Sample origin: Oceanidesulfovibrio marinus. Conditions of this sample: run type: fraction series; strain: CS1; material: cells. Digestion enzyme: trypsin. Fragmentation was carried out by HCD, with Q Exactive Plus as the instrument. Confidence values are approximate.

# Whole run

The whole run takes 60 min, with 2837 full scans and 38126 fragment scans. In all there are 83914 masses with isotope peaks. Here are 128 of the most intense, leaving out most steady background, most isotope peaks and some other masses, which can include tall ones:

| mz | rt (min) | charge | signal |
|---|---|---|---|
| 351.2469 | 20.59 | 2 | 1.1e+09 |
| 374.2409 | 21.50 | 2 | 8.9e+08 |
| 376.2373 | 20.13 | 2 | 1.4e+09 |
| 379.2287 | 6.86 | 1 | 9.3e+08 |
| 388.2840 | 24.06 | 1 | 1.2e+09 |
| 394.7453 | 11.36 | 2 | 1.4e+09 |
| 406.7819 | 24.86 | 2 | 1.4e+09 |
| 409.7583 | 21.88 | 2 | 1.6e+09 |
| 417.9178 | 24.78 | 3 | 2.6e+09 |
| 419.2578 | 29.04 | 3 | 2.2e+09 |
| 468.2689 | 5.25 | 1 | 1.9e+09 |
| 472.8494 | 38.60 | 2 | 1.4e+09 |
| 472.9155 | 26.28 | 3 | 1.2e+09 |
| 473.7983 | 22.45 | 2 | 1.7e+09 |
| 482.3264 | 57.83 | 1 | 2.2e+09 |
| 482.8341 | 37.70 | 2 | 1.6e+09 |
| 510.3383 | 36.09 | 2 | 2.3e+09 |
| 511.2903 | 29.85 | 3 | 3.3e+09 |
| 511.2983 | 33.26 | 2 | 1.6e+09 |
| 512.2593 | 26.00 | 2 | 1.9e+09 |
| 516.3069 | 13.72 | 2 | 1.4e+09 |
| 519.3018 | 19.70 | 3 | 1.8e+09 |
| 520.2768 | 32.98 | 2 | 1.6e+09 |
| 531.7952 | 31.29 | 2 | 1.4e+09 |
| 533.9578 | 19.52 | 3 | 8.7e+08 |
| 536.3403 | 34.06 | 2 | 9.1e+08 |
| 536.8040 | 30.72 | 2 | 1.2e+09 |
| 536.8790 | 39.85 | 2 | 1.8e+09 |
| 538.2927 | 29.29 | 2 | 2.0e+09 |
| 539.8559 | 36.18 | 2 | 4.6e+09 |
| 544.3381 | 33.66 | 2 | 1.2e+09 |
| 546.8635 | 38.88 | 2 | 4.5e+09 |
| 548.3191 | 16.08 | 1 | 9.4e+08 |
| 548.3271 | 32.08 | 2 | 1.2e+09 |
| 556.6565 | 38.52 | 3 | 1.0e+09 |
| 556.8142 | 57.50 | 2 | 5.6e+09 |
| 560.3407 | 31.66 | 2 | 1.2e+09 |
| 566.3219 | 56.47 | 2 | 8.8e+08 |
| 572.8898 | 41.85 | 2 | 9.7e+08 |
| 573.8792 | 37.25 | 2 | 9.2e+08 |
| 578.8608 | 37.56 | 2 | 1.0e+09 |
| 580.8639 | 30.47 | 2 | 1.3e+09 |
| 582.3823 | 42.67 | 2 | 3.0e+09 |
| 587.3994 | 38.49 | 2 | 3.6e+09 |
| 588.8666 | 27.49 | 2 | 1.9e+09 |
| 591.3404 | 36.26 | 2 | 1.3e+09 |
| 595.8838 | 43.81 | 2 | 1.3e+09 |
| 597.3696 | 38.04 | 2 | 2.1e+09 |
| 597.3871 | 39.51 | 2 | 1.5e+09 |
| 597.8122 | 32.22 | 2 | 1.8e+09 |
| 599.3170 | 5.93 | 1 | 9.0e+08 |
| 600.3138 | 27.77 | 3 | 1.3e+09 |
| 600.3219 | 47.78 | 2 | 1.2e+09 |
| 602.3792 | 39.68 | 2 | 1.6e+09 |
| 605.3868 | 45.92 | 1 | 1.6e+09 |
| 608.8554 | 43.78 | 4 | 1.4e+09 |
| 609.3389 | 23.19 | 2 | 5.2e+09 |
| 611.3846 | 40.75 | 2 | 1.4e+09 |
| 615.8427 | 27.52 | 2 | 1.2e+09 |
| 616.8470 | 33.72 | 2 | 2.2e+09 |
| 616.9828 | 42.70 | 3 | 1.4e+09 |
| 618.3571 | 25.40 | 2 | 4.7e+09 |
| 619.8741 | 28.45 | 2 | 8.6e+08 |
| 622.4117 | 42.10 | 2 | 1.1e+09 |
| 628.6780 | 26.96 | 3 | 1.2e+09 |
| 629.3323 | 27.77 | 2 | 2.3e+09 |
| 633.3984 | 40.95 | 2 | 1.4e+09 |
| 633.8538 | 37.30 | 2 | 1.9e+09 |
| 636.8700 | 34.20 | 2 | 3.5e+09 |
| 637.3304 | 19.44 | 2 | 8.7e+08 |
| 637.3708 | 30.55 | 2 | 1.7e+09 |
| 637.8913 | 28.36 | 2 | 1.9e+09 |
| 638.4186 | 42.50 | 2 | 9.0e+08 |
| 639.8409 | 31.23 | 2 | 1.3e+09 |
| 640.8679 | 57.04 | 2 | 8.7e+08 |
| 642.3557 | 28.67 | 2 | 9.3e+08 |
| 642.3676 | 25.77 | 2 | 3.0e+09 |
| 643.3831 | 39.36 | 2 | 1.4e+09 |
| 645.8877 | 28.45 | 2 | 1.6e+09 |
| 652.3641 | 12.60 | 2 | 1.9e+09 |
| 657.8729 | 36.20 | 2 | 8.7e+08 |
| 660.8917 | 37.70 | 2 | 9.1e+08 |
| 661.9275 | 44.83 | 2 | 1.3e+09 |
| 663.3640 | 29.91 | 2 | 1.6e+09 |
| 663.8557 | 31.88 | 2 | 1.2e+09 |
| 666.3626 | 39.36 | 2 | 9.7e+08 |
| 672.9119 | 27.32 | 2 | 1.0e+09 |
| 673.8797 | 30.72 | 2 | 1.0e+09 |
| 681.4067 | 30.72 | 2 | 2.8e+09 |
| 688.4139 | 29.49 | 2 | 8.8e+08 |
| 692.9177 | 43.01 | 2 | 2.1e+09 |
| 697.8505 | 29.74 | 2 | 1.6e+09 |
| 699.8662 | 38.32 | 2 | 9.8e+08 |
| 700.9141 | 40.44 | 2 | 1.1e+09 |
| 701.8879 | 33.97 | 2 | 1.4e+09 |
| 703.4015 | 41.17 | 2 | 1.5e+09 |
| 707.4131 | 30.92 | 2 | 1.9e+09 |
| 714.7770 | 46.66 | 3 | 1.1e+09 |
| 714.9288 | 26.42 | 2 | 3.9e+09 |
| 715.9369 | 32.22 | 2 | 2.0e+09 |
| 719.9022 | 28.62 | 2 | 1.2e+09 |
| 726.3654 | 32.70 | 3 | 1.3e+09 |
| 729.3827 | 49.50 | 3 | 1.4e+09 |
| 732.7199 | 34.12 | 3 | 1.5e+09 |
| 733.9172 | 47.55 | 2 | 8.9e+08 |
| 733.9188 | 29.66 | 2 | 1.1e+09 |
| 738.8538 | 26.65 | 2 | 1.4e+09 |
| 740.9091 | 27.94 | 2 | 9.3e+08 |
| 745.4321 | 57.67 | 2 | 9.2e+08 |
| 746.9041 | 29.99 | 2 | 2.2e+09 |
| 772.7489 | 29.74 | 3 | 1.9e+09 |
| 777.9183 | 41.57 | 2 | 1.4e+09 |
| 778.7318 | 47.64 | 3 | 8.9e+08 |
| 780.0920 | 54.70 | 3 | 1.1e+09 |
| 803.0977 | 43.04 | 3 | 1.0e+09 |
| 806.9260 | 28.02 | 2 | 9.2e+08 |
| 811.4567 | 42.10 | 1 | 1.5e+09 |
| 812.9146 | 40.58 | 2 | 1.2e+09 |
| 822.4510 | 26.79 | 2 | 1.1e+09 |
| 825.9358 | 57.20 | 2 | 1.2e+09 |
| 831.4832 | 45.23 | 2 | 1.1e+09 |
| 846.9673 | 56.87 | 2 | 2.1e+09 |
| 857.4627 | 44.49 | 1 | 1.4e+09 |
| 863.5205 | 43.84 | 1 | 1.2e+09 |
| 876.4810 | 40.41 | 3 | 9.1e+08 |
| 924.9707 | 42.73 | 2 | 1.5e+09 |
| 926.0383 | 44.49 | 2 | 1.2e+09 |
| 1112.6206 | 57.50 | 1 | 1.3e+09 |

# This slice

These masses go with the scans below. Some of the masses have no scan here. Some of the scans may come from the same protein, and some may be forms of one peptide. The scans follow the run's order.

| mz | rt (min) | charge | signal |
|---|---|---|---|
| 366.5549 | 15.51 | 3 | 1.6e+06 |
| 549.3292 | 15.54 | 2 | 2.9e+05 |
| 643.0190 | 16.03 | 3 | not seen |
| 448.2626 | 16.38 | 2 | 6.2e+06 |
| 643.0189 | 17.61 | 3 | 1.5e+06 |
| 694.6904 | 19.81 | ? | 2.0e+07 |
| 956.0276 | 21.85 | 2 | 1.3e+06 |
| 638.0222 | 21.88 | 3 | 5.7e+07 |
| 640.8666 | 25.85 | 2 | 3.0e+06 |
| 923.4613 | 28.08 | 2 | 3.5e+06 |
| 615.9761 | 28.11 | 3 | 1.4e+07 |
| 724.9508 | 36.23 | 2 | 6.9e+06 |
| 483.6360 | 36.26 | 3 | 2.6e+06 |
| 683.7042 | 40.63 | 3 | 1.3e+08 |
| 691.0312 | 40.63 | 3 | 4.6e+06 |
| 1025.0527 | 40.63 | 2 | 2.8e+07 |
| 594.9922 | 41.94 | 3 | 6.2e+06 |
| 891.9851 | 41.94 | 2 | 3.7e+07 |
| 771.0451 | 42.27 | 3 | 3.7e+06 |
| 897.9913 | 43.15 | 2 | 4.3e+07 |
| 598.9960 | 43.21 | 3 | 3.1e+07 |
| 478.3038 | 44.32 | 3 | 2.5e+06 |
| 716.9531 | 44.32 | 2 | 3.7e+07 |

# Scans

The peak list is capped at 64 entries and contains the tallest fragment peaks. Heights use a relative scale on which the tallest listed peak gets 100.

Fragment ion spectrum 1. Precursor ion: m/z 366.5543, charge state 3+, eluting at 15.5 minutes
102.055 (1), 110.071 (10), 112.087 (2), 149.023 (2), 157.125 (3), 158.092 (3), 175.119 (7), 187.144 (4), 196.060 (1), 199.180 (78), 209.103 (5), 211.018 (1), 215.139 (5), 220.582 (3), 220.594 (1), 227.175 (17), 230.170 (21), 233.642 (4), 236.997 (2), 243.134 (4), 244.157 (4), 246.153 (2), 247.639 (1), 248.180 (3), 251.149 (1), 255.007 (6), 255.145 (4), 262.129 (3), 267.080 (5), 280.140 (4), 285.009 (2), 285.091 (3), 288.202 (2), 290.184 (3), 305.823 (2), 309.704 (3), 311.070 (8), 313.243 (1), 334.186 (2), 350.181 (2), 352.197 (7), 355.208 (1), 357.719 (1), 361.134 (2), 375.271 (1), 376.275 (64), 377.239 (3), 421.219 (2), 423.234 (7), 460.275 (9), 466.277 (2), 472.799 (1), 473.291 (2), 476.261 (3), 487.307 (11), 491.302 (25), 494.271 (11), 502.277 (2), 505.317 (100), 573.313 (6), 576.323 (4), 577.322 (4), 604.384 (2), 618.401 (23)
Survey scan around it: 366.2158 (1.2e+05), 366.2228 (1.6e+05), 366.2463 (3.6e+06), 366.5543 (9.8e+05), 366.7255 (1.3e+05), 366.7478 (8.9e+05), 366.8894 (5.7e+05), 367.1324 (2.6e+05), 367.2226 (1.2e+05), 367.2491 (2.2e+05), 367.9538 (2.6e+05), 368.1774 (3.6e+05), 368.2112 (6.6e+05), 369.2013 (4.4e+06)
Putative peptide: TIHAALDK[+229.1629]
Confidence in the match: 99%
From: Aldo/keto reductase (DQK91_07495, A0A6P1ZMS0)
Identified fragments:
102.055 1 n/a
110.071 10 immonium H
112.087 2 n/a
149.023 2 n/a
157.125 3 n/a
158.092 3 n/a
175.119 7 n/a
187.144 4 a(2)
196.060 1 n/a
199.180 78 n/a
209.103 5 n/a
211.018 1 n/a
215.139 5 b(2)
220.582 3 n/a
220.594 1 n/a
227.175 17 n/a
230.170 21 cleaved tag
233.642 4 n/a
236.997 2 n/a
243.134 4 n/a
244.157 4 n/a
246.153 2 y(2)^2
247.639 1 b(5)^2
248.180 3 n/a
251.149 1 n/a
255.007 6 n/a
255.145 4 n/a
262.129 3 n/a
267.080 5 n/a
280.140 4 internal HAA
285.009 2 n/a
285.091 3 n/a
288.202 2 n/a
290.184 3 n/a
305.823 2 n/a
309.704 3 n/a
311.070 8 n/a
313.243 1 n/a
334.186 2 b(3)-18
350.181 2 n/a
352.197 7 b(3)
355.208 1 n/a
357.719 1 n/a
361.134 2 n/a
375.271 1 n/a
376.275 64 y(1)
377.239 3 n/a
421.219 2 n/a
423.234 7 b(4)
460.275 9 n/a
466.277 2 a(5)
472.799 1 n/a
473.291 2 y(2)-18
476.261 3 b(5)-18
487.307 11 n/a
491.302 25 y(2)
494.271 11 b(5)
502.277 2 n/a
505.317 100 n/a
573.313 6 n/a
576.323 4 n/a
577.322 4 n/a
604.384 2 y(3)
618.401 23 n/a

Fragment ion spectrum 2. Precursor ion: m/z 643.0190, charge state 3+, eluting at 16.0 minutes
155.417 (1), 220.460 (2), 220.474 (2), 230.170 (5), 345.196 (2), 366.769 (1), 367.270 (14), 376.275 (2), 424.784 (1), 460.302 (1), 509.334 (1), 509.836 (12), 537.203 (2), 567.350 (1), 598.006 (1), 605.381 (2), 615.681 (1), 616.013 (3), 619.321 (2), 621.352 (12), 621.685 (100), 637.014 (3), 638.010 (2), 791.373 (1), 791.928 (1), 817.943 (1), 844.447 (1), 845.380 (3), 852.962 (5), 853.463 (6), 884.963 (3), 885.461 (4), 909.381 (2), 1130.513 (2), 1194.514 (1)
Putative peptide: [+229.1629]-DSTNM[+15.9949]DVADK[+229.1629]K[+229.1629]
Confidence in the match: 99%
From: DUF3089 domain-containing protein (E8L03_10745, A0ABX6NFK3)
Identified fragments:
155.417 1 n/a
220.460 2 n/a
220.474 2 n/a
230.170 5 cleaved tag
345.196 2 b(1)
366.769 1 n/a
367.270 14 y(2)^2
376.275 2 y(1)
424.784 1 y(3)^2
460.302 1 y(4)^2
509.334 1 n/a
509.836 12 y(5)^2
537.203 2 n/a
567.350 1 y(6)^2
598.006 1 n/a
605.381 2 n/a
615.681 1 n/a
616.013 3 n/a
619.321 2 n/a
621.352 12 n/a
621.685 100 precursor-64^3
637.014 3 precursor-18^3
638.010 2 n/a
791.373 1 n/a
791.928 1 y(10)^2
817.943 1 n/a
844.447 1 n/a
845.380 3 b(6)-64
852.962 5 n/a
853.463 6 n/a
884.963 3 n/a
885.461 4 n/a
909.381 2 b(6)
1130.513 2 b(9)-64
1194.514 1 b(9)

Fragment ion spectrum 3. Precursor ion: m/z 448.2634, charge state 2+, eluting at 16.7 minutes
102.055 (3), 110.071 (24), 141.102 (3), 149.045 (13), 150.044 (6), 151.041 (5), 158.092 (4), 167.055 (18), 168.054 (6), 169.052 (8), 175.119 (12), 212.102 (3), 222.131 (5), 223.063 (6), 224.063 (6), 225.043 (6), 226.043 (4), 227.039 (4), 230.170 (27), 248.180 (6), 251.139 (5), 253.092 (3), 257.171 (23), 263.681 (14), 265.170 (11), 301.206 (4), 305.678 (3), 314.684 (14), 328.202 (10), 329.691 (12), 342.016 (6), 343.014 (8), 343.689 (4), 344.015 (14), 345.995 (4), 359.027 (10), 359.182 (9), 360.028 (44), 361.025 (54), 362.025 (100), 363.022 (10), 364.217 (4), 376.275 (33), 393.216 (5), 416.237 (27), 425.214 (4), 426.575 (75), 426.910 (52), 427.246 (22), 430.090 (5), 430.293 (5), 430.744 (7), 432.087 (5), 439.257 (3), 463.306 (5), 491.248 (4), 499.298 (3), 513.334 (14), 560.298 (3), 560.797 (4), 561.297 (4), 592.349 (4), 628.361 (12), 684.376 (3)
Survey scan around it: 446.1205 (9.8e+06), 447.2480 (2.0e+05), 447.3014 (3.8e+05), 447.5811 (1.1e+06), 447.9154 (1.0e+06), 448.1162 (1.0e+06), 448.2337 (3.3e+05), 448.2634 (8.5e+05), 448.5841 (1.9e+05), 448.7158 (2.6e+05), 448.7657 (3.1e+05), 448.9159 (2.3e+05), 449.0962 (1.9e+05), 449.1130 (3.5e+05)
Putative peptide: no reliable match

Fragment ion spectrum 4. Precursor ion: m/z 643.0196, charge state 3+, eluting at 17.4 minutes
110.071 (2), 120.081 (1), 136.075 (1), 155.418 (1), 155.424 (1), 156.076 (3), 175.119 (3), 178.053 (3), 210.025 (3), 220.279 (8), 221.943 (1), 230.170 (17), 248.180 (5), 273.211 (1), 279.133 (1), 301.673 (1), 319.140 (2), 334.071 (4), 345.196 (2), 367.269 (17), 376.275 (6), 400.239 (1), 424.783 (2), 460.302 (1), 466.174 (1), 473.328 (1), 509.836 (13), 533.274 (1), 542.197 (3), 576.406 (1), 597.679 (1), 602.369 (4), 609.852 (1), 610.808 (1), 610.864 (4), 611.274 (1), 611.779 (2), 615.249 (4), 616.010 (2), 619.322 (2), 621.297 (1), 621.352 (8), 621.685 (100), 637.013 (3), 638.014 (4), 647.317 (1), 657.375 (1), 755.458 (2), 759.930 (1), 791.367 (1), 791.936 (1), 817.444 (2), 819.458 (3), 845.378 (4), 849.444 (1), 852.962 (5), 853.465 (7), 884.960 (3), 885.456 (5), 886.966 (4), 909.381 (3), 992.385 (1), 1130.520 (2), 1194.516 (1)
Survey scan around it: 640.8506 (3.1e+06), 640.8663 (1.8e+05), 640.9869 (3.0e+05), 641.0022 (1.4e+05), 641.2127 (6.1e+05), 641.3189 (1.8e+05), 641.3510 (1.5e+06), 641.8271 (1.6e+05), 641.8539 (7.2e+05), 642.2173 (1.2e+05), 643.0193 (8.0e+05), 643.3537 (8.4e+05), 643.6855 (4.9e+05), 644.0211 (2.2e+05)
Same precursor as scan 2. The peaks in common include that scan's b(1), b(6), b(9), y(1), y(2)^2, y(3)^2, y(4)^2 and y(5)^2.
Putative peptide: [+229.1629]-DSTNM[+15.9949]DVADK[+229.1629]K[+229.1629]
Confidence in the match: 99%
From: DUF3089 domain-containing protein (E8L03_10745, A0ABX6NFK3)
Identified fragments:
110.071 2 n/a
120.081 1 n/a
136.075 1 n/a
155.418 1 n/a
155.424 1 n/a
156.076 3 n/a
175.119 3 n/a
178.053 3 n/a
210.025 3 n/a
220.279 8 n/a
221.943 1 n/a
230.170 17 cleaved tag
248.180 5 n/a
273.211 1 n/a
279.133 1 n/a
301.673 1 n/a
319.140 2 n/a
334.071 4 n/a
345.196 2 b(1)
367.269 17 y(2)^2
376.275 6 y(1)
400.239 1 n/a
424.783 2 y(3)^2
460.302 1 y(4)^2
466.174 1 n/a
473.328 1 n/a
509.836 13 y(5)^2
533.274 1 b(3)
542.197 3 n/a
576.406 1 n/a
597.679 1 n/a
602.369 4 n/a
609.852 1 n/a
610.808 1 n/a
610.864 4 n/a
611.274 1 n/a
611.779 2 n/a
615.249 4 n/a
616.010 2 n/a
619.322 2 a(4)
621.297 1 n/a
621.352 8 n/a
621.685 100 precursor-64^3
637.013 3 precursor-18^3
638.014 4 n/a
647.317 1 b(4)
657.375 1 n/a
755.458 2 n/a
759.930 1 n/a
791.367 1 n/a
791.936 1 n/a
817.444 2 n/a
819.458 3 n/a
845.378 4 b(6)-64
849.444 1 n/a
852.962 5 n/a
853.465 7 n/a
884.960 3 n/a
885.456 5 n/a
886.966 4 n/a
909.381 3 b(6)
992.385 1 n/a
1130.520 2 b(9)-64
1194.516 1 b(9)

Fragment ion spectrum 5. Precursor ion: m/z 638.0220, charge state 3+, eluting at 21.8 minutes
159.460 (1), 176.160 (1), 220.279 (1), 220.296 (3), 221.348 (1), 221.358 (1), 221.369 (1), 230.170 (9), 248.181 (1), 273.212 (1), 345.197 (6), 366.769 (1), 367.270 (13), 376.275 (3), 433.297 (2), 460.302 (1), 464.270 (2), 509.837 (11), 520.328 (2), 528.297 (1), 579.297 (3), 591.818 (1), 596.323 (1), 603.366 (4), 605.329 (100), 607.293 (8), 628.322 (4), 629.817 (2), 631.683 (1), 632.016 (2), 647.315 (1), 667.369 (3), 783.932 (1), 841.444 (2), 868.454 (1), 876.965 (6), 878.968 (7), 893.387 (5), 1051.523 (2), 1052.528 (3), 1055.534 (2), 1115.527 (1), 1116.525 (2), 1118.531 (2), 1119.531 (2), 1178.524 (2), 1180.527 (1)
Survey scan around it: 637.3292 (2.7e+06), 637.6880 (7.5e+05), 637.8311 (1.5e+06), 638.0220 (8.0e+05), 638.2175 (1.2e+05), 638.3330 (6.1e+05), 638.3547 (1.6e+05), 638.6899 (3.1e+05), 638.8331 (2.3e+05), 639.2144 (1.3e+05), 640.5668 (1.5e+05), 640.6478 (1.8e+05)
Putative peptide: [+229.1629]-DSTNMDVADK[+229.1629]K[+229.1629] isolated at M+1
Confidence in the match: 99%
From: DUF3089 domain-containing protein (E8L03_10745, A0ABX6NFK3)
Identified fragments:
159.460 1 n/a
176.160 1 n/a
220.279 1 n/a
220.296 3 n/a
221.348 1 n/a
221.358 1 n/a
221.369 1 n/a
230.170 9 cleaved tag
248.181 1 n/a
273.212 1 n/a
345.197 6 b(1)
366.769 1 n/a
367.270 13 y(2)^2
376.275 3 y(1)
433.297 2 n/a
460.302 1 y(4)^2
464.270 2 n/a
509.837 11 y(5)^2
520.328 2 n/a
528.297 1 n/a
579.297 3 n/a
591.818 1 n/a
596.323 1 n/a
603.366 4 n/a
605.329 100 n/a
607.293 8 n/a
628.322 4 n/a
629.817 2 n/a
631.683 1 precursor-18^3
632.016 2 precursor-17^3
647.315 1 b(4)
667.369 3 n/a
783.932 1 y(10)^2
841.444 2 n/a
868.454 1 n/a
876.965 6 n/a
878.968 7 n/a
893.387 5 b(6)
1051.523 2 n/a
1052.528 3 n/a
1055.534 2 n/a
1115.527 1 n/a
1116.525 2 n/a
1118.531 2 n/a
1119.531 2 n/a
1178.524 2 b(9)
1180.527 1 n/a

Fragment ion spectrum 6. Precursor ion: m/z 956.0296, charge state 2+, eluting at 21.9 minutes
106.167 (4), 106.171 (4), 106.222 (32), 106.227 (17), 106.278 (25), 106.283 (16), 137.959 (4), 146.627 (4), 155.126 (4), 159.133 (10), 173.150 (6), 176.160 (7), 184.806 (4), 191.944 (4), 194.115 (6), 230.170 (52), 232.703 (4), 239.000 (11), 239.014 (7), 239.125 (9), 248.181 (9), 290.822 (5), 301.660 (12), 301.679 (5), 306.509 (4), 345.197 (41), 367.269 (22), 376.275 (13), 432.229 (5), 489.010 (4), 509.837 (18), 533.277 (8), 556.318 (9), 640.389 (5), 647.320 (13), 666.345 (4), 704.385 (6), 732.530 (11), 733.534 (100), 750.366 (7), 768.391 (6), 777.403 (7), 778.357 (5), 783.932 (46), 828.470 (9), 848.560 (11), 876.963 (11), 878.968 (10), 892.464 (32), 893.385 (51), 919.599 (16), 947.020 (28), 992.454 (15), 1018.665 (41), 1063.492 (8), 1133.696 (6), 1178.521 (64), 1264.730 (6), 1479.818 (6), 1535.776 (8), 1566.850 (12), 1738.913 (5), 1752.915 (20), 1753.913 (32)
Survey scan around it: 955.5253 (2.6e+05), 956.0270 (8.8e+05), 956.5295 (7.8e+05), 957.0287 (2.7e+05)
Against scan 2, this peptide measures about 15.99 Da lighter. Shared peaks include scan 2's b(1), y(1) and y(5)^2. Moved by the same mass, divided by the ion's charge: scan 2's b(6) to 893.385, b(9) to 1178.521, y(10)^2 to 783.932.
Putative peptide: [+229.1629]-DSTNMDVADK[+229.1629]K[+229.1629]
Confidence in the match: 99%
From: DUF3089 domain-containing protein (E8L03_10745, A0ABX6NFK3)
Identified fragments:
106.167 4 n/a
106.171 4 n/a
106.222 32 n/a
106.227 17 n/a
106.278 25 n/a
106.283 16 n/a
137.959 4 n/a
146.627 4 n/a
155.126 4 n/a
159.133 10 n/a
173.150 6 n/a
176.160 7 n/a
184.806 4 n/a
191.944 4 n/a
194.115 6 n/a
230.170 52 cleaved tag
232.703 4 n/a
239.000 11 n/a
239.014 7 n/a
239.125 9 n/a
248.181 9 n/a
290.822 5 n/a
301.660 12 n/a
301.679 5 n/a
306.509 4 n/a
345.197 41 b(1)
367.269 22 n/a
376.275 13 y(1)
432.229 5 b(2)
489.010 4 n/a
509.837 18 y(5)^2
533.277 8 b(3)
556.318 9 n/a
640.389 5 n/a
647.320 13 b(4)
666.345 4 n/a
704.385 6 n/a
732.530 11 n/a
733.534 100 y(2)
750.366 7 a(5)
768.391 6 b(10)^2
777.403 7 n/a
778.357 5 b(5)
783.932 46 y(10)^2
828.470 9 n/a
848.560 11 y(3)
876.963 11 n/a
878.968 10 n/a
892.464 32 n/a
893.385 51 b(6)
919.599 16 y(4)
947.020 28 precursor-18^2
992.454 15 b(7)
1018.665 41 y(5)
1063.492 8 b(8)
1133.696 6 y(6)
1178.521 64 b(9)
1264.730 6 y(7)
1479.818 6 y(9)
1535.776 8 b(10)
1566.850 12 y(10)
1738.913 5 n/a
1752.915 20 n/a
1753.913 32 n/a

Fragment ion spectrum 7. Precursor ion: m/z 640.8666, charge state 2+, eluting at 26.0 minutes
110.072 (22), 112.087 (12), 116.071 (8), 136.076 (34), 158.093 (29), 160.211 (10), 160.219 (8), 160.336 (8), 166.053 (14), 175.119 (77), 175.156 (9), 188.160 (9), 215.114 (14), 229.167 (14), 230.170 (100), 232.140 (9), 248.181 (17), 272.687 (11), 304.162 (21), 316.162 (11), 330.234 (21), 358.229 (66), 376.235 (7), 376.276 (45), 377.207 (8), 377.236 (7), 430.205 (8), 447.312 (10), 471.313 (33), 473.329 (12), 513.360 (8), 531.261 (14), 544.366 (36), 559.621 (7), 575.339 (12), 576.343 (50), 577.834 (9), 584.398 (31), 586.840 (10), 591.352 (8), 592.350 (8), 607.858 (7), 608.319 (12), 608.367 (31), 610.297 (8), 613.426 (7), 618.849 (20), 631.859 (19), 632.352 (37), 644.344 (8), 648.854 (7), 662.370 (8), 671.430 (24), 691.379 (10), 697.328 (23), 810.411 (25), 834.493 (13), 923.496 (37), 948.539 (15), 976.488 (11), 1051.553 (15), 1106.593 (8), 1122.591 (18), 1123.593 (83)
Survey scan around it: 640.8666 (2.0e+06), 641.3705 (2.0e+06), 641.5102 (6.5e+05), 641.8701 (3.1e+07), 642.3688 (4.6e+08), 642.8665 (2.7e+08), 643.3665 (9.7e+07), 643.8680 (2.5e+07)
Putative peptide: [+229.1629]-QLLSYNTGR
Confidence in the match: 90%
From: Uncharacterized protein (DQK91_01450, A0A6P1ZPZ8)
Identified fragments:
110.072 22 n/a
112.087 12 immonium R-17
116.071 8 n/a
136.076 34 immonium Y
158.093 29 y(1)-17
160.211 10 n/a
160.219 8 n/a
160.336 8 n/a
166.053 14 n/a
175.119 77 y(1)
175.156 9 n/a
188.160 9 n/a
215.114 14 y(2)-17
229.167 14 n/a
230.170 100 cleaved tag
232.140 9 y(2)
248.181 17 n/a
272.687 11 n/a
304.162 21 n/a
316.162 11 y(3)-17
330.234 21 a(1)
358.229 66 b(1)
376.235 7 n/a
376.276 45 n/a
377.207 8 n/a
377.236 7 n/a
430.205 8 y(4)-17
447.312 10 n/a
471.313 33 b(2)
473.329 12 n/a
513.360 8 n/a
531.261 14 n/a
544.366 36 n/a
559.621 7 n/a
575.339 12 n/a
576.343 50 n/a
577.834 9 n/a
584.398 31 b(3)
586.840 10 n/a
591.352 8 n/a
592.350 8 n/a
607.858 7 n/a
608.319 12 n/a
608.367 31 n/a
610.297 8 y(5)
613.426 7 n/a
618.849 20 n/a
631.859 19 precursor-18^2
632.352 37 precursor-17^2
644.344 8 n/a
648.854 7 n/a
662.370 8 n/a
671.430 24 b(4)
691.379 10 n/a
697.328 23 y(6)
810.411 25 y(7)
834.493 13 b(5)
923.496 37 y(8)
948.539 15 b(6)
976.488 11 n/a
1051.553 15 n/a
1106.593 8 n/a
1122.591 18 n/a
1123.593 83 n/a

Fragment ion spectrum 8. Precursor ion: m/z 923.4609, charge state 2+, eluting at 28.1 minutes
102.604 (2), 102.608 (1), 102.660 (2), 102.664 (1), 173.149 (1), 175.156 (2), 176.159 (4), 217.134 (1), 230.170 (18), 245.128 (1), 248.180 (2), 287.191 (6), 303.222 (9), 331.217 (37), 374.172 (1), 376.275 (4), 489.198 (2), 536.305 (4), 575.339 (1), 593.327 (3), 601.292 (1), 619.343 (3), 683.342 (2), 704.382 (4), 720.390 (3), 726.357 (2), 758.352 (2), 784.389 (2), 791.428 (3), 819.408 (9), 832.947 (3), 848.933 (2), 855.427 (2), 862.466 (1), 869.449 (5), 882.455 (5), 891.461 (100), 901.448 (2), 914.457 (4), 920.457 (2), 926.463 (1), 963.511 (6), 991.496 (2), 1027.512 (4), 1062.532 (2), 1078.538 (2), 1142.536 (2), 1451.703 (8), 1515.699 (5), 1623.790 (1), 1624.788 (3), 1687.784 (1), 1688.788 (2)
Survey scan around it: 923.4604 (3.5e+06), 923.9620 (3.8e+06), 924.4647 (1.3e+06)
Putative peptide: [+229.1629]-TPFEDTAATM[+15.9949]C[+57.0215]K[+229.1629]
Confidence in the match: 99%
From: Aldo/keto reductase (DQK91_07495, A0A6P1ZMS0)
Identified fragments:
102.604 2 n/a
102.608 1 n/a
102.660 2 n/a
102.664 1 n/a
173.149 1 n/a
175.156 2 n/a
176.159 4 n/a
217.134 1 n/a
230.170 18 cleaved tag
245.128 1 n/a
248.180 2 n/a
287.191 6 n/a
303.222 9 a(1)
331.217 37 b(1)
374.172 1 internal PFE
376.275 4 y(1)
489.198 2 internal PFED
536.305 4 y(2)
575.339 1 b(3)
593.327 3 n/a
601.292 1 n/a
619.343 3 y(3)-64
683.342 2 y(3)
704.382 4 b(4)
720.390 3 y(4)-64
726.357 2 y(11)-64^2
758.352 2 y(11)^2
784.389 2 y(4)
791.428 3 y(5)-64
819.408 9 b(5)
832.947 3 n/a
848.933 2 n/a
855.427 2 y(5)
862.466 1 y(6)-64
869.449 5 n/a
882.455 5 n/a
891.461 100 precursor-64^2
901.448 2 n/a
914.457 4 precursor-18^2
920.457 2 b(6)
926.463 1 y(6)
963.511 6 y(7)-64
991.496 2 b(7)
1027.512 4 y(7)
1062.532 2 b(8)
1078.538 2 y(8)-64
1142.536 2 y(8)
1451.703 8 y(11)-64
1515.699 5 y(11)
1623.790 1 n/a
1624.788 3 n/a
1687.784 1 n/a
1688.788 2 n/a

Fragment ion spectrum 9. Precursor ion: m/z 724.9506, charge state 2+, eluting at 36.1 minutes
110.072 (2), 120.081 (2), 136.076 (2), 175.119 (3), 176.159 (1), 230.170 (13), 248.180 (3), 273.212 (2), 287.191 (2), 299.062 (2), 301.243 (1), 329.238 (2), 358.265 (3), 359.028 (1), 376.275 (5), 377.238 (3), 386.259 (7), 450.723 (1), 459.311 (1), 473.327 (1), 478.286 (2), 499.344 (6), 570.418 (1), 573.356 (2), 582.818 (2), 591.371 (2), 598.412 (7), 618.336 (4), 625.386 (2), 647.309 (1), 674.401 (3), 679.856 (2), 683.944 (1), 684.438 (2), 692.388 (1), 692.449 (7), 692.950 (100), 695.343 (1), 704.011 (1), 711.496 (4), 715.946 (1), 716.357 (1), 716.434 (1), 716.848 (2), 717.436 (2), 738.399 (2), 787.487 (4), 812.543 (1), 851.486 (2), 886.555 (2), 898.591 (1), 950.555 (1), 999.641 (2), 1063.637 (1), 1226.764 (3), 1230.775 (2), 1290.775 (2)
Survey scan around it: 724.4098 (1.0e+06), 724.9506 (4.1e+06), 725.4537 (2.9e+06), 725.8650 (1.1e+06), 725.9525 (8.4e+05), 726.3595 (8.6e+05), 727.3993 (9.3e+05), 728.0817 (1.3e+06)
Putative peptide: [+229.1629]-GVLVITNM[+15.9949]K[+229.1629]
Confidence in the match: 99%
From: DUF3089 domain-containing protein (E8L03_10745, A0ABX6NFK3)
Identified fragments:
110.072 2 n/a
120.081 2 n/a
136.076 2 n/a
175.119 3 n/a
176.159 1 n/a
230.170 13 cleaved tag
248.180 3 n/a
273.212 2 n/a
287.191 2 b(1)
299.062 2 n/a
301.243 1 n/a
329.238 2 n/a
358.265 3 a(2)
359.028 1 n/a
376.275 5 y(1)
377.238 3 n/a
386.259 7 b(2)
450.723 1 n/a
459.311 1 y(2)-64
473.327 1 n/a
478.286 2 n/a
499.344 6 b(3)
570.418 1 a(4)
573.356 2 y(3)-64
582.818 2 n/a
591.371 2 n/a
598.412 7 b(4)
618.336 4 n/a
625.386 2 n/a
647.309 1 n/a
674.401 3 y(4)-64
679.856 2 n/a
683.944 1 n/a
684.438 2 n/a
692.388 1 n/a
692.449 7 n/a
692.950 100 precursor-64^2
695.343 1 n/a
704.011 1 n/a
711.496 4 b(5)
715.946 1 precursor-18^2
716.357 1 n/a
716.434 1 precursor-17^2
716.848 2 n/a
717.436 2 n/a
738.399 2 y(4)
787.487 4 y(5)-64
812.543 1 b(6)
851.486 2 y(5)
886.555 2 y(6)-64
898.591 1 n/a
950.555 1 y(6)
999.641 2 y(7)-64
1063.637 1 y(7)
1226.764 3 n/a
1230.775 2 n/a
1290.775 2 n/a

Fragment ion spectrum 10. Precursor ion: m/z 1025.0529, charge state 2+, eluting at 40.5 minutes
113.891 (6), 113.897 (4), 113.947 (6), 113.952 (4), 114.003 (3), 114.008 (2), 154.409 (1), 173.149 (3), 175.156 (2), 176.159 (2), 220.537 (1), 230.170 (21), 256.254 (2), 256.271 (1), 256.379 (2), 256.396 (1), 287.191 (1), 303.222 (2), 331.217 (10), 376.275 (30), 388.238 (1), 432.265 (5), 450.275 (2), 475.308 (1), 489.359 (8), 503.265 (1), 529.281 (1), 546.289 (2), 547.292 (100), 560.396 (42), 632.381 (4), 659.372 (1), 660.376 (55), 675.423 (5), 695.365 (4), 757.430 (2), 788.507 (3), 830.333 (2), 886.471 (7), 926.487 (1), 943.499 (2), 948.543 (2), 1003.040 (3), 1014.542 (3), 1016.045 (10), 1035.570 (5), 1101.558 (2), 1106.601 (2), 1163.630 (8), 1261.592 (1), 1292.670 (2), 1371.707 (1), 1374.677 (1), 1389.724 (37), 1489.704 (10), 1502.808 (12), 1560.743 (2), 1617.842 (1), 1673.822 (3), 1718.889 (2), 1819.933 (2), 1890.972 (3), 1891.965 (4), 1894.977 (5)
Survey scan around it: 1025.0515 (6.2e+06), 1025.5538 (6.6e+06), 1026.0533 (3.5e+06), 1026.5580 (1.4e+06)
Putative peptide: [+229.1629]-TTDIPEGASC[+57.0215]LDALK[+229.1629]
Confidence in the match: 99%
From: Threonine--tRNA ligase (thrS, A0ABX6NJM7)
Identified fragments:
113.891 6 n/a
113.897 4 n/a
113.947 6 n/a
113.952 4 n/a
114.003 3 n/a
114.008 2 n/a
154.409 1 n/a
173.149 3 n/a
175.156 2 n/a
176.159 2 n/a
220.537 1 n/a
230.170 21 cleaved tag
256.254 2 n/a
256.271 1 n/a
256.379 2 n/a
256.396 1 n/a
287.191 1 n/a
303.222 2 a(1)
331.217 10 b(1)
376.275 30 y(1)
388.238 1 n/a
432.265 5 b(2)
450.275 2 n/a
475.308 1 n/a
489.359 8 y(2)
503.265 1 n/a
529.281 1 b(3)-18
546.289 2 n/a
547.292 100 b(3)
560.396 42 y(3)
632.381 4 a(4)
659.372 1 n/a
660.376 55 b(4)
675.423 5 y(4)
695.365 4 y(11)^2
757.430 2 b(5)
788.507 3 y(5)
830.333 2 n/a
886.471 7 b(6)
926.487 1 n/a
943.499 2 b(7)
948.543 2 y(6)
1003.040 3 n/a
1014.542 3 n/a
1016.045 10 precursor-18^2
1035.570 5 y(7)
1101.558 2 b(9)
1106.601 2 y(8)
1163.630 8 y(9)
1261.592 1 b(10)
1292.670 2 y(10)
1371.707 1 y(11)-18
1374.677 1 b(11)
1389.724 37 y(11)
1489.704 10 b(12)
1502.808 12 y(12)
1560.743 2 b(13)
1617.842 1 y(13)
1673.822 3 b(14)
1718.889 2 y(14)
1819.933 2 n/a
1890.972 3 n/a
1891.965 4 n/a
1894.977 5 n/a

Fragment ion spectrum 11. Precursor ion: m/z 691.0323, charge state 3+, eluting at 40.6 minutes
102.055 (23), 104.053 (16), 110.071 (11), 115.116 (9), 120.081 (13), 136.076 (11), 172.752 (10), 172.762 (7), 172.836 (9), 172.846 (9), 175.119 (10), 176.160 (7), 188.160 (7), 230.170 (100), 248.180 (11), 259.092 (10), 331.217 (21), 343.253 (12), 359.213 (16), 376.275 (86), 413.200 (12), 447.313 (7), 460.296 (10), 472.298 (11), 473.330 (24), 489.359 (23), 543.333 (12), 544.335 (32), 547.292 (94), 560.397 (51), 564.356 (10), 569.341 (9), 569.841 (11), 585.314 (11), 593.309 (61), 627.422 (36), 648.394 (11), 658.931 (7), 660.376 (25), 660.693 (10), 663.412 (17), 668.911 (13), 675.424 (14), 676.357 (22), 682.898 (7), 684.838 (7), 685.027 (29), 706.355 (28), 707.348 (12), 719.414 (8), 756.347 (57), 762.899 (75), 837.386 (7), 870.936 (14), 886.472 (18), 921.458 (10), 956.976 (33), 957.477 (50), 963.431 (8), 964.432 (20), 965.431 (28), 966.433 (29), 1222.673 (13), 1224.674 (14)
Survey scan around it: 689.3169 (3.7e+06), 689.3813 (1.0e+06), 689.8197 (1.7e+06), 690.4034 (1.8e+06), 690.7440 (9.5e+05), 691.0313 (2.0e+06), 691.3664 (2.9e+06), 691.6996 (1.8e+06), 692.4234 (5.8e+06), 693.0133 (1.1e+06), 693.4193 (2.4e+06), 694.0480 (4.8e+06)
Relative to scan 10, this peptide measures about 21.98 Da heavier. The peaks in common include that scan's b(1), b(3), b(4), b(6), y(1), y(2) and y(3). Shifted by that mass, divided by the ion's charge: scan 10's y(11)^2 to 706.355.
Putative peptide: [+229.1629]-TTDIPEGASC[+57.0215]LDALK[+229.1629] plus a sodium ion in place of a proton (+21.982 Da), site not determined
Confidence in the match: 90%
From: Threonine--tRNA ligase (thrS, A0ABX6NJM7)
Identified fragments:
102.055 23 immonium E
104.053 16 n/a
110.071 11 n/a
115.116 9 n/a
120.081 13 n/a
136.076 11 n/a
172.752 10 n/a
172.762 7 n/a
172.836 9 n/a
172.846 9 n/a
175.119 10 n/a
176.160 7 n/a
188.160 7 n/a
230.170 100 cleaved tag
248.180 11 n/a
259.092 10 n/a
331.217 21 b(1)
343.253 12 n/a
359.213 16 n/a
376.275 86 y(1)
413.200 12 n/a
447.313 7 n/a
460.296 10 n/a
472.298 11 n/a
473.330 24 n/a
489.359 23 y(2)
543.333 12 n/a
544.335 32 n/a
547.292 94 b(3)
560.397 51 y(3)
564.356 10 n/a
569.341 9 n/a
569.841 11 n/a
585.314 11 n/a
593.309 61 y(9)^2
627.422 36 n/a
648.394 11 n/a
658.931 7 n/a
660.376 25 b(4)
660.693 10 n/a
663.412 17 n/a
668.911 13 n/a
675.424 14 n/a
676.357 22 n/a
682.898 7 n/a
684.838 7 n/a
685.027 29 precursor-18^3
706.355 28 y(11)^2
707.348 12 n/a
719.414 8 n/a
756.347 57 n/a
762.899 75 y(12)^2
837.386 7 n/a
870.936 14 y(14)^2
886.472 18 b(6)
921.458 10 n/a
956.976 33 n/a
957.477 50 n/a
963.431 8 n/a
964.432 20 n/a
965.431 28 n/a
966.433 29 n/a
1222.673 13 n/a
1224.674 14 n/a

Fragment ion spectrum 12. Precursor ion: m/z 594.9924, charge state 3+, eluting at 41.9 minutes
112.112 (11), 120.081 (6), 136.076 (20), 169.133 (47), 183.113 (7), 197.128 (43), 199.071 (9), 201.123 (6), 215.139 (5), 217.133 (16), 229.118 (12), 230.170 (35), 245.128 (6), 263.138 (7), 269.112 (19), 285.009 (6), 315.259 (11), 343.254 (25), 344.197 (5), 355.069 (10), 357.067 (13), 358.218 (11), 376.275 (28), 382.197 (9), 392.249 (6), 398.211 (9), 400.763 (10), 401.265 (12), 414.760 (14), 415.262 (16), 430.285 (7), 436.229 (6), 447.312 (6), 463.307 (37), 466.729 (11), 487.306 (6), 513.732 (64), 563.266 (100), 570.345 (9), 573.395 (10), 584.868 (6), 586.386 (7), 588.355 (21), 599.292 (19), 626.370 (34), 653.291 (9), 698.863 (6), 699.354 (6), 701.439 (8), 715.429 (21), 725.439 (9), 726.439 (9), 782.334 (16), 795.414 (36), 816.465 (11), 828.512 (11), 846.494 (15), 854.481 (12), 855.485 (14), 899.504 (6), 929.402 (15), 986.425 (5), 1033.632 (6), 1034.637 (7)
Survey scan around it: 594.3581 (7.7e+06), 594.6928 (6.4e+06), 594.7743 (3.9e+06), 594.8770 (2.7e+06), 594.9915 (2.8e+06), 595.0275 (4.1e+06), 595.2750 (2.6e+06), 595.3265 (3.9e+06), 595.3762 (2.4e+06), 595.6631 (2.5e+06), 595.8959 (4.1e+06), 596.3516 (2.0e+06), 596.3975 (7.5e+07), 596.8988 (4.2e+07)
Putative peptide: [+229.1629]-GVTTLDTAPVYGFGR
Confidence in the match: 99%
From: Aldo/keto reductase (DQK91_07495, A0A6P1ZMS0)
Identified fragments:
112.112 11 n/a
120.081 6 immonium F
136.076 20 immonium Y
169.133 47 n/a
183.113 7 n/a
197.128 43 n/a
199.071 9 n/a
201.123 6 n/a
215.139 5 n/a
217.133 16 n/a
229.118 12 n/a
230.170 35 cleaved tag
245.128 6 n/a
263.138 7 n/a
269.112 19 n/a
285.009 6 n/a
315.259 11 n/a
343.254 25 n/a
344.197 5 n/a
355.069 10 n/a
357.067 13 n/a
358.218 11 n/a
376.275 28 n/a
382.197 9 n/a
392.249 6 n/a
398.211 9 y(7)^2
400.763 10 n/a
401.265 12 n/a
414.760 14 n/a
415.262 16 n/a
430.285 7 n/a
436.229 6 y(4)
447.312 6 n/a
463.307 37 n/a
466.729 11 n/a
487.306 6 b(3)
513.732 64 n/a
563.266 100 n/a
570.345 9 b(4)-18
573.395 10 n/a
584.868 6 n/a
586.386 7 n/a
588.355 21 b(4)
599.292 19 y(5)
626.370 34 n/a
653.291 9 n/a
698.863 6 n/a
699.354 6 y(13)^2
701.439 8 b(5)
715.429 21 n/a
725.439 9 n/a
726.439 9 n/a
782.334 16 n/a
795.414 36 y(7)
816.465 11 b(6)
828.512 11 n/a
846.494 15 n/a
854.481 12 n/a
855.485 14 n/a
899.504 6 b(7)-18
929.402 15 n/a
986.425 5 n/a
1033.632 6 n/a
1034.637 7 n/a

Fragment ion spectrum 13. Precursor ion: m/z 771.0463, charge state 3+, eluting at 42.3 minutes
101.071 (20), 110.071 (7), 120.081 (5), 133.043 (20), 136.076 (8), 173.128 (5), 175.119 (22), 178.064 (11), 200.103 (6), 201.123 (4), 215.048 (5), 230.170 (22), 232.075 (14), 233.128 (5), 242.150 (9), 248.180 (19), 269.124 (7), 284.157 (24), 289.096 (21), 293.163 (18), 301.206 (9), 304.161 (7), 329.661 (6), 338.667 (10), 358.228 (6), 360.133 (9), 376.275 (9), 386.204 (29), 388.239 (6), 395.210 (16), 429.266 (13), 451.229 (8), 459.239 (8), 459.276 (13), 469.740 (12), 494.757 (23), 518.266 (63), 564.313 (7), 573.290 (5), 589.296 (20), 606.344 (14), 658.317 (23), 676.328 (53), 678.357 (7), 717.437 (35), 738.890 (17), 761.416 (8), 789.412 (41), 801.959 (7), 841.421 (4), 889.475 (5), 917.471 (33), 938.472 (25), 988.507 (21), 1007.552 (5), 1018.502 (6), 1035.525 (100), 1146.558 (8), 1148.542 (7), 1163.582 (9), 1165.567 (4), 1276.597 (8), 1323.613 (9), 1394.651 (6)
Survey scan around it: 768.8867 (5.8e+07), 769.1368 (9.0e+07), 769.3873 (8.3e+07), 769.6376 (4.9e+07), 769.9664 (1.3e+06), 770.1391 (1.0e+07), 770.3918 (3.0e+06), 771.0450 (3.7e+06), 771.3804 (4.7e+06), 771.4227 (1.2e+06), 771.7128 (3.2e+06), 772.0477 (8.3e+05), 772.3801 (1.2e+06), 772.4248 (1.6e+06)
Putative peptide: [+229.1629]-GAAC[+57.0215]SLQAC[+57.0215]QPPYNLFER
Confidence in the match: 99%
From: Aldo/keto reductase (DQK91_07495, A0A6P1ZMS0)
Identified fragments:
101.071 20 immonium Q
110.071 7 n/a
120.081 5 immonium F
133.043 20 immonium C(cam)
136.076 8 immonium Y
173.128 5 internal SL-28
175.119 22 y(1)
178.064 11 n/a
200.103 6 internal QA
201.123 4 internal SL
215.048 5 n/a
230.170 22 cleaved tag
232.075 14 internal AC[+57.0215]
233.128 5 n/a
242.150 9 internal LQ
248.180 19 n/a
269.124 7 n/a
284.157 24 n/a
289.096 21 internal C[+57.0215]Q
293.163 18 n/a
301.206 9 n/a
304.161 7 y(2)
329.661 6 n/a
338.667 10 n/a
358.228 6 b(2)
360.133 9 internal QAC[+57.0215]
376.275 9 n/a
386.204 29 n/a
388.239 6 n/a
395.210 16 n/a
429.266 13 b(3)
451.229 8 y(3)
459.239 8 n/a
459.276 13 n/a
469.740 12 y(7)^2
494.757 23 n/a
518.266 63 y(8)^2
564.313 7 y(4)
573.290 5 y(9)-18^2
589.296 20 b(4)
606.344 14 n/a
658.317 23 b(5)-18
676.328 53 b(5)
678.357 7 y(5)
717.437 35 n/a
738.890 17 n/a
761.416 8 a(6)
789.412 41 b(6)
801.959 7 n/a
841.421 4 y(6)
889.475 5 a(7)
917.471 33 b(7)
938.472 25 y(7)
988.507 21 b(8)
1007.552 5 n/a
1018.502 6 y(8)-17
1035.525 100 y(8)
1146.558 8 y(9)-17
1148.542 7 b(9)
1163.582 9 y(9)
1165.567 4 n/a
1276.597 8 b(10)
1323.613 9 y(10)
1394.651 6 y(11)

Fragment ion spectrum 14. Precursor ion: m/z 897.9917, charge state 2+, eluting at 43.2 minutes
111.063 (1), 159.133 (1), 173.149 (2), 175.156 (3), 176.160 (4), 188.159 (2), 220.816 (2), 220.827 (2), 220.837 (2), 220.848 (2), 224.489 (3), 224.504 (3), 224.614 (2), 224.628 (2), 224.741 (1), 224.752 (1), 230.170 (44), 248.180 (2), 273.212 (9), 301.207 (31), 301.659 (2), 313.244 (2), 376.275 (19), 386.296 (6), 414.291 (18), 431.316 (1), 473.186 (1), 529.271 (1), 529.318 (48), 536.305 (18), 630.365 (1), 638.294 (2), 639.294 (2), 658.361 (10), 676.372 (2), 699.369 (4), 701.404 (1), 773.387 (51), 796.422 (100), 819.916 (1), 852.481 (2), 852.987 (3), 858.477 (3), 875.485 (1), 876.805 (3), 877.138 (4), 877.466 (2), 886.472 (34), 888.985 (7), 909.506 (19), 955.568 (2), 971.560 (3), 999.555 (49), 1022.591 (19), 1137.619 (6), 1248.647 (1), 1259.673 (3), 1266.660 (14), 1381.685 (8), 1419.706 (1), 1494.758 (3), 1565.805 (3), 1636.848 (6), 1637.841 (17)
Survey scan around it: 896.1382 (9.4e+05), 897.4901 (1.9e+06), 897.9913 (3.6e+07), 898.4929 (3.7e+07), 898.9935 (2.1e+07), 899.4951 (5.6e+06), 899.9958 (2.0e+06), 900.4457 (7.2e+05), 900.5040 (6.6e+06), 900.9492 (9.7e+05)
Putative peptide: [+229.1629]-AIDEDILPYC[+57.0215]K[+229.1629]
Confidence in the match: 99%
From: Aldo/keto reductase (DQK91_07495, A0A6P1ZMS0)
Identified fragments:
111.063 1 n/a
159.133 1 n/a
173.149 2 n/a
175.156 3 n/a
176.160 4 n/a
188.159 2 n/a
220.816 2 n/a
220.827 2 n/a
220.837 2 n/a
220.848 2 n/a
224.489 3 n/a
224.504 3 n/a
224.614 2 n/a
224.628 2 n/a
224.741 1 n/a
224.752 1 n/a
230.170 44 cleaved tag
248.180 2 n/a
273.212 9 a(1)
301.207 31 b(1)
301.659 2 n/a
313.244 2 n/a
376.275 19 y(1)
386.296 6 a(2)
414.291 18 b(2)
431.316 1 n/a
473.186 1 internal IDED
529.271 1 n/a
529.318 48 b(3)
536.305 18 y(2)
630.365 1 a(4)
638.294 2 n/a
639.294 2 n/a
658.361 10 b(4)
676.372 2 n/a
699.369 4 y(3)
701.404 1 n/a
773.387 51 b(5)
796.422 100 y(4)
819.916 1 n/a
852.481 2 n/a
852.987 3 n/a
858.477 3 a(6)
875.485 1 n/a
876.805 3 n/a
877.138 4 n/a
877.466 2 n/a
886.472 34 b(6)
888.985 7 precursor-18^2
909.506 19 y(5)
955.568 2 n/a
971.560 3 a(7)
999.555 49 b(7)
1022.591 19 y(6)
1137.619 6 y(7)
1248.647 1 y(8)-18
1259.673 3 b(9)
1266.660 14 y(8)
1381.685 8 y(9)
1419.706 1 b(10)
1494.758 3 y(10)
1565.805 3 n/a
1636.848 6 n/a
1637.841 17 n/a

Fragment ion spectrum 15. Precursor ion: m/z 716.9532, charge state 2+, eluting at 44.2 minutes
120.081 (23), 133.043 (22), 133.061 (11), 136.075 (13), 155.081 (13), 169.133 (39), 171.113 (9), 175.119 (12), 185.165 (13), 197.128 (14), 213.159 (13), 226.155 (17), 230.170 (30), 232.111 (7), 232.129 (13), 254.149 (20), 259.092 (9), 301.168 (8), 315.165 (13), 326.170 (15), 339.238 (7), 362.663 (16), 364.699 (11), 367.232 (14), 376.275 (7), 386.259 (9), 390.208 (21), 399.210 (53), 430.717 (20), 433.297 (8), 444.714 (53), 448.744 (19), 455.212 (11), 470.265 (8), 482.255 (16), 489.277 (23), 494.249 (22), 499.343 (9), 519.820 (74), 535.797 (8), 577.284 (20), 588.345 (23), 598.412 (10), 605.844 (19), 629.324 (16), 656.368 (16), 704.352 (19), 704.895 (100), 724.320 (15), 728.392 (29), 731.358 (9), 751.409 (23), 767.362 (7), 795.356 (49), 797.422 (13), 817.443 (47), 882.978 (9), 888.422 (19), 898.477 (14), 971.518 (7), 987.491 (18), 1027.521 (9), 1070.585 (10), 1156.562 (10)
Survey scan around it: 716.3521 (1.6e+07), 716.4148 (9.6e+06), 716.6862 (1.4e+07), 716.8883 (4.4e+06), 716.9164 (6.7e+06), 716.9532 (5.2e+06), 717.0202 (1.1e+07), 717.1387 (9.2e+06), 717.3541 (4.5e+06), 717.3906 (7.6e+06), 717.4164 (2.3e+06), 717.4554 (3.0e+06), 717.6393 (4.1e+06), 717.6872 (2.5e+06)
Against scan 9, this peptide measures about 15.99 Da lighter. The peaks in common include that scan's b(2), b(3), b(4) and y(1).
Putative peptide: [+229.1629]-GVLVITNMK[+229.1629]
Confidence in the match: 90%
From: DUF3089 domain-containing protein (E8L03_10745, A0ABX6NFK3)
Identified fragments:
120.081 23 n/a
133.043 22 n/a
133.061 11 n/a
136.075 13 n/a
155.081 13 n/a
169.133 39 n/a
171.113 9 n/a
175.119 12 n/a
185.165 13 n/a
197.128 14 n/a
213.159 13 n/a
226.155 17 n/a
230.170 30 cleaved tag
232.111 7 n/a
232.129 13 n/a
254.149 20 n/a
259.092 9 n/a
301.168 8 n/a
315.165 13 n/a
326.170 15 n/a
339.238 7 n/a
362.663 16 n/a
364.699 11 n/a
367.232 14 n/a
376.275 7 y(1)
386.259 9 b(2)
390.208 21 n/a
399.210 53 n/a
430.717 20 n/a
433.297 8 n/a
444.714 53 n/a
448.744 19 n/a
455.212 11 n/a
470.265 8 n/a
482.255 16 n/a
489.277 23 n/a
494.249 22 n/a
499.343 9 b(3)
519.820 74 n/a
535.797 8 n/a
577.284 20 n/a
588.345 23 n/a
598.412 10 b(4)
605.844 19 n/a
629.324 16 n/a
656.368 16 n/a
704.352 19 n/a
704.895 100 n/a
724.320 15 n/a
728.392 29 n/a
731.358 9 n/a
751.409 23 n/a
767.362 7 n/a
795.356 49 n/a
797.422 13 n/a
817.443 47 n/a
882.978 9 n/a
888.422 19 n/a
898.477 14 n/a
971.518 7 n/a
987.491 18 n/a
1027.521 9 n/a
1070.585 10 n/a
1156.562 10 n/a

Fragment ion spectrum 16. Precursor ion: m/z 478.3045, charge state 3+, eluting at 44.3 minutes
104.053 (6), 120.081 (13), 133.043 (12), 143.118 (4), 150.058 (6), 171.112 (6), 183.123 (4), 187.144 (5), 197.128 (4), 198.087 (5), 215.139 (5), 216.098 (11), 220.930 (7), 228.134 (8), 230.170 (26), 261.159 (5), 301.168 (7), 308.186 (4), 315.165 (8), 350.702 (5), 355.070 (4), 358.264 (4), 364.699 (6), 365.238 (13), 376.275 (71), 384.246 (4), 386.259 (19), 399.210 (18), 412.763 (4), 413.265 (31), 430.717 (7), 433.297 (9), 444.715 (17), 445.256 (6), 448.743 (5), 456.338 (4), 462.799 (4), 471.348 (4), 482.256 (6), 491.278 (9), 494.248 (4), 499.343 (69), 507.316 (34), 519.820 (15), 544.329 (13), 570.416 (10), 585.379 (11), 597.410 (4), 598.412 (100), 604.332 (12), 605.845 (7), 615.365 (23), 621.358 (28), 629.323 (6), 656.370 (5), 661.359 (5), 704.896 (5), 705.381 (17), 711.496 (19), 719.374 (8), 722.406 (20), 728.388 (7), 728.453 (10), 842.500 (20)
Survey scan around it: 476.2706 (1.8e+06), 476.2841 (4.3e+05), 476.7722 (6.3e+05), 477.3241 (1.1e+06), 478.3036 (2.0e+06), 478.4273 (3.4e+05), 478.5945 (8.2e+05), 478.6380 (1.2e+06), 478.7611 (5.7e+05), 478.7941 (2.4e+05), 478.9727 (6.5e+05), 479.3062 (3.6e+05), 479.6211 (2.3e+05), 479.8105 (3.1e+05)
The same neutral mass as scan 15, in a different charge state and at about the same time. Recurring here: scan 15's b(2), b(3), b(4) and y(1).
Putative peptide: [+229.1629]-GVLVITNMK[+229.1629]
Confidence in the match: 99%
From: DUF3089 domain-containing protein (E8L03_10745, A0ABX6NFK3)
Identified fragments:
104.053 6 immonium M
120.081 13 n/a
133.043 12 n/a
143.118 4 n/a
150.058 6 n/a
171.112 6 n/a
183.123 4 n/a
187.144 5 internal IT-28
197.128 4 internal IT-18
198.087 5 internal TN-18
215.139 5 internal IT
216.098 11 internal TN
220.930 7 n/a
228.134 8 n/a
230.170 26 cleaved tag
261.159 5 n/a
301.168 7 n/a
308.186 4 n/a
315.165 8 n/a
350.702 5 n/a
355.070 4 n/a
358.264 4 a(2)
364.699 6 n/a
365.238 13 n/a
376.275 71 y(1)
384.246 4 n/a
386.259 19 b(2)
399.210 18 n/a
412.763 4 n/a
413.265 31 n/a
430.717 7 n/a
433.297 9 n/a
444.715 17 n/a
445.256 6 n/a
448.743 5 n/a
456.338 4 n/a
462.799 4 n/a
471.348 4 a(3)
482.256 6 n/a
491.278 9 n/a
494.248 4 n/a
499.343 69 b(3)
507.316 34 y(2)
519.820 15 n/a
544.329 13 n/a
570.416 10 a(4)
585.379 11 n/a
597.410 4 n/a
598.412 100 b(4)
604.332 12 y(3)-17
605.845 7 n/a
615.365 23 n/a
621.358 28 y(3)
629.323 6 n/a
656.370 5 n/a
661.359 5 n/a
704.896 5 n/a
705.381 17 y(4)-17
711.496 19 b(5)
719.374 8 n/a
722.406 20 y(4)
728.388 7 n/a
728.453 10 n/a
842.500 20 n/a

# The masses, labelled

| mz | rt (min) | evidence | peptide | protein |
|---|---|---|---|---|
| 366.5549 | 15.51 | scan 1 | TIHAALDK[+229.1629] | Aldo/keto reductase (A0A6P1ZMS0) |
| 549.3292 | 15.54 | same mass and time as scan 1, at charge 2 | TIHAALDK[+229.1629] | Aldo/keto reductase (A0A6P1ZMS0) |
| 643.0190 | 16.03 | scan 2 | [+229.1629]-DSTNM[+15.9949]DVADK[+229.1629]K[+229.1629] | DUF3089 domain-containing protein (A0ABX6NFK3) |
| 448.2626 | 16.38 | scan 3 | no label | - |
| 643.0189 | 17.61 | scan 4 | [+229.1629]-DSTNM[+15.9949]DVADK[+229.1629]K[+229.1629] | DUF3089 domain-containing protein (A0ABX6NFK3) |
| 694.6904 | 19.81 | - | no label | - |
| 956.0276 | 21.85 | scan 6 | [+229.1629]-DSTNMDVADK[+229.1629]K[+229.1629] | DUF3089 domain-containing protein (A0ABX6NFK3) |
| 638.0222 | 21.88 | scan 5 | [+229.1629]-DSTNMDVADK[+229.1629]K[+229.1629] isolated at M+1 | DUF3089 domain-containing protein (A0ABX6NFK3) |
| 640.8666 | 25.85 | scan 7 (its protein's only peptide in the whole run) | [+229.1629]-QLLSYNTGR | Uncharacterized protein (A0A6P1ZPZ8) (rests on one peptide) |
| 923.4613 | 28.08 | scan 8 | [+229.1629]-TPFEDTAATM[+15.9949]C[+57.0215]K[+229.1629] | Aldo/keto reductase (A0A6P1ZMS0) |
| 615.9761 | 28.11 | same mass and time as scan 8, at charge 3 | [+229.1629]-TPFEDTAATM[+15.9949]C[+57.0215]K[+229.1629] | Aldo/keto reductase (A0A6P1ZMS0) |
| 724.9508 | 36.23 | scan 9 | [+229.1629]-GVLVITNM[+15.9949]K[+229.1629] | DUF3089 domain-containing protein (A0ABX6NFK3) |
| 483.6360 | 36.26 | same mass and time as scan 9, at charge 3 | [+229.1629]-GVLVITNM[+15.9949]K[+229.1629] | DUF3089 domain-containing protein (A0ABX6NFK3) |
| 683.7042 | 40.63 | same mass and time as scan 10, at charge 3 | [+229.1629]-TTDIPEGASC[+57.0215]LDALK[+229.1629] | thrS |
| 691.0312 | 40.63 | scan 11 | [+229.1629]-TTDIPEGASC[+57.0215]LDALK[+229.1629] with a sodium ion in place of a proton (+21.982 Da); the site is not settled | thrS |
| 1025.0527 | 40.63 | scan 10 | [+229.1629]-TTDIPEGASC[+57.0215]LDALK[+229.1629] | thrS |
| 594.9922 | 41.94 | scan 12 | [+229.1629]-GVTTLDTAPVYGFGR | Aldo/keto reductase (A0A6P1ZMS0) |
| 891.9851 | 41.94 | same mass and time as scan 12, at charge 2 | [+229.1629]-GVTTLDTAPVYGFGR | Aldo/keto reductase (A0A6P1ZMS0) |
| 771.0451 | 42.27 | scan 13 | [+229.1629]-GAAC[+57.0215]SLQAC[+57.0215]QPPYNLFER | Aldo/keto reductase (A0A6P1ZMS0) |
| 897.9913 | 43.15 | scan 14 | [+229.1629]-AIDEDILPYC[+57.0215]K[+229.1629] | Aldo/keto reductase (A0A6P1ZMS0) |
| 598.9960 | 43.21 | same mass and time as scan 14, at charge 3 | [+229.1629]-AIDEDILPYC[+57.0215]K[+229.1629] | Aldo/keto reductase (A0A6P1ZMS0) |
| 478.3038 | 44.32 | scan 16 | [+229.1629]-GVLVITNMK[+229.1629] | DUF3089 domain-containing protein (A0ABX6NFK3) |
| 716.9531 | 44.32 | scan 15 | [+229.1629]-GVLVITNMK[+229.1629] | DUF3089 domain-containing protein (A0ABX6NFK3) |

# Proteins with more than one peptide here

- Scans 1, 8, 12, 13 and 14: 5 peptides of Aldo/keto reductase (DQK91_07495, A0A6P1ZMS0). These scans cover residues 39-61, 132-143 and 167-195 of its 329 residues.
- Scans 2, 4, 5, 6, 9, 15 and 16: 2 peptides of DUF3089 domain-containing protein (E8L03_10745, A0ABX6NFK3). These scans cover residues 39-49 and 257-265 of its 315 residues.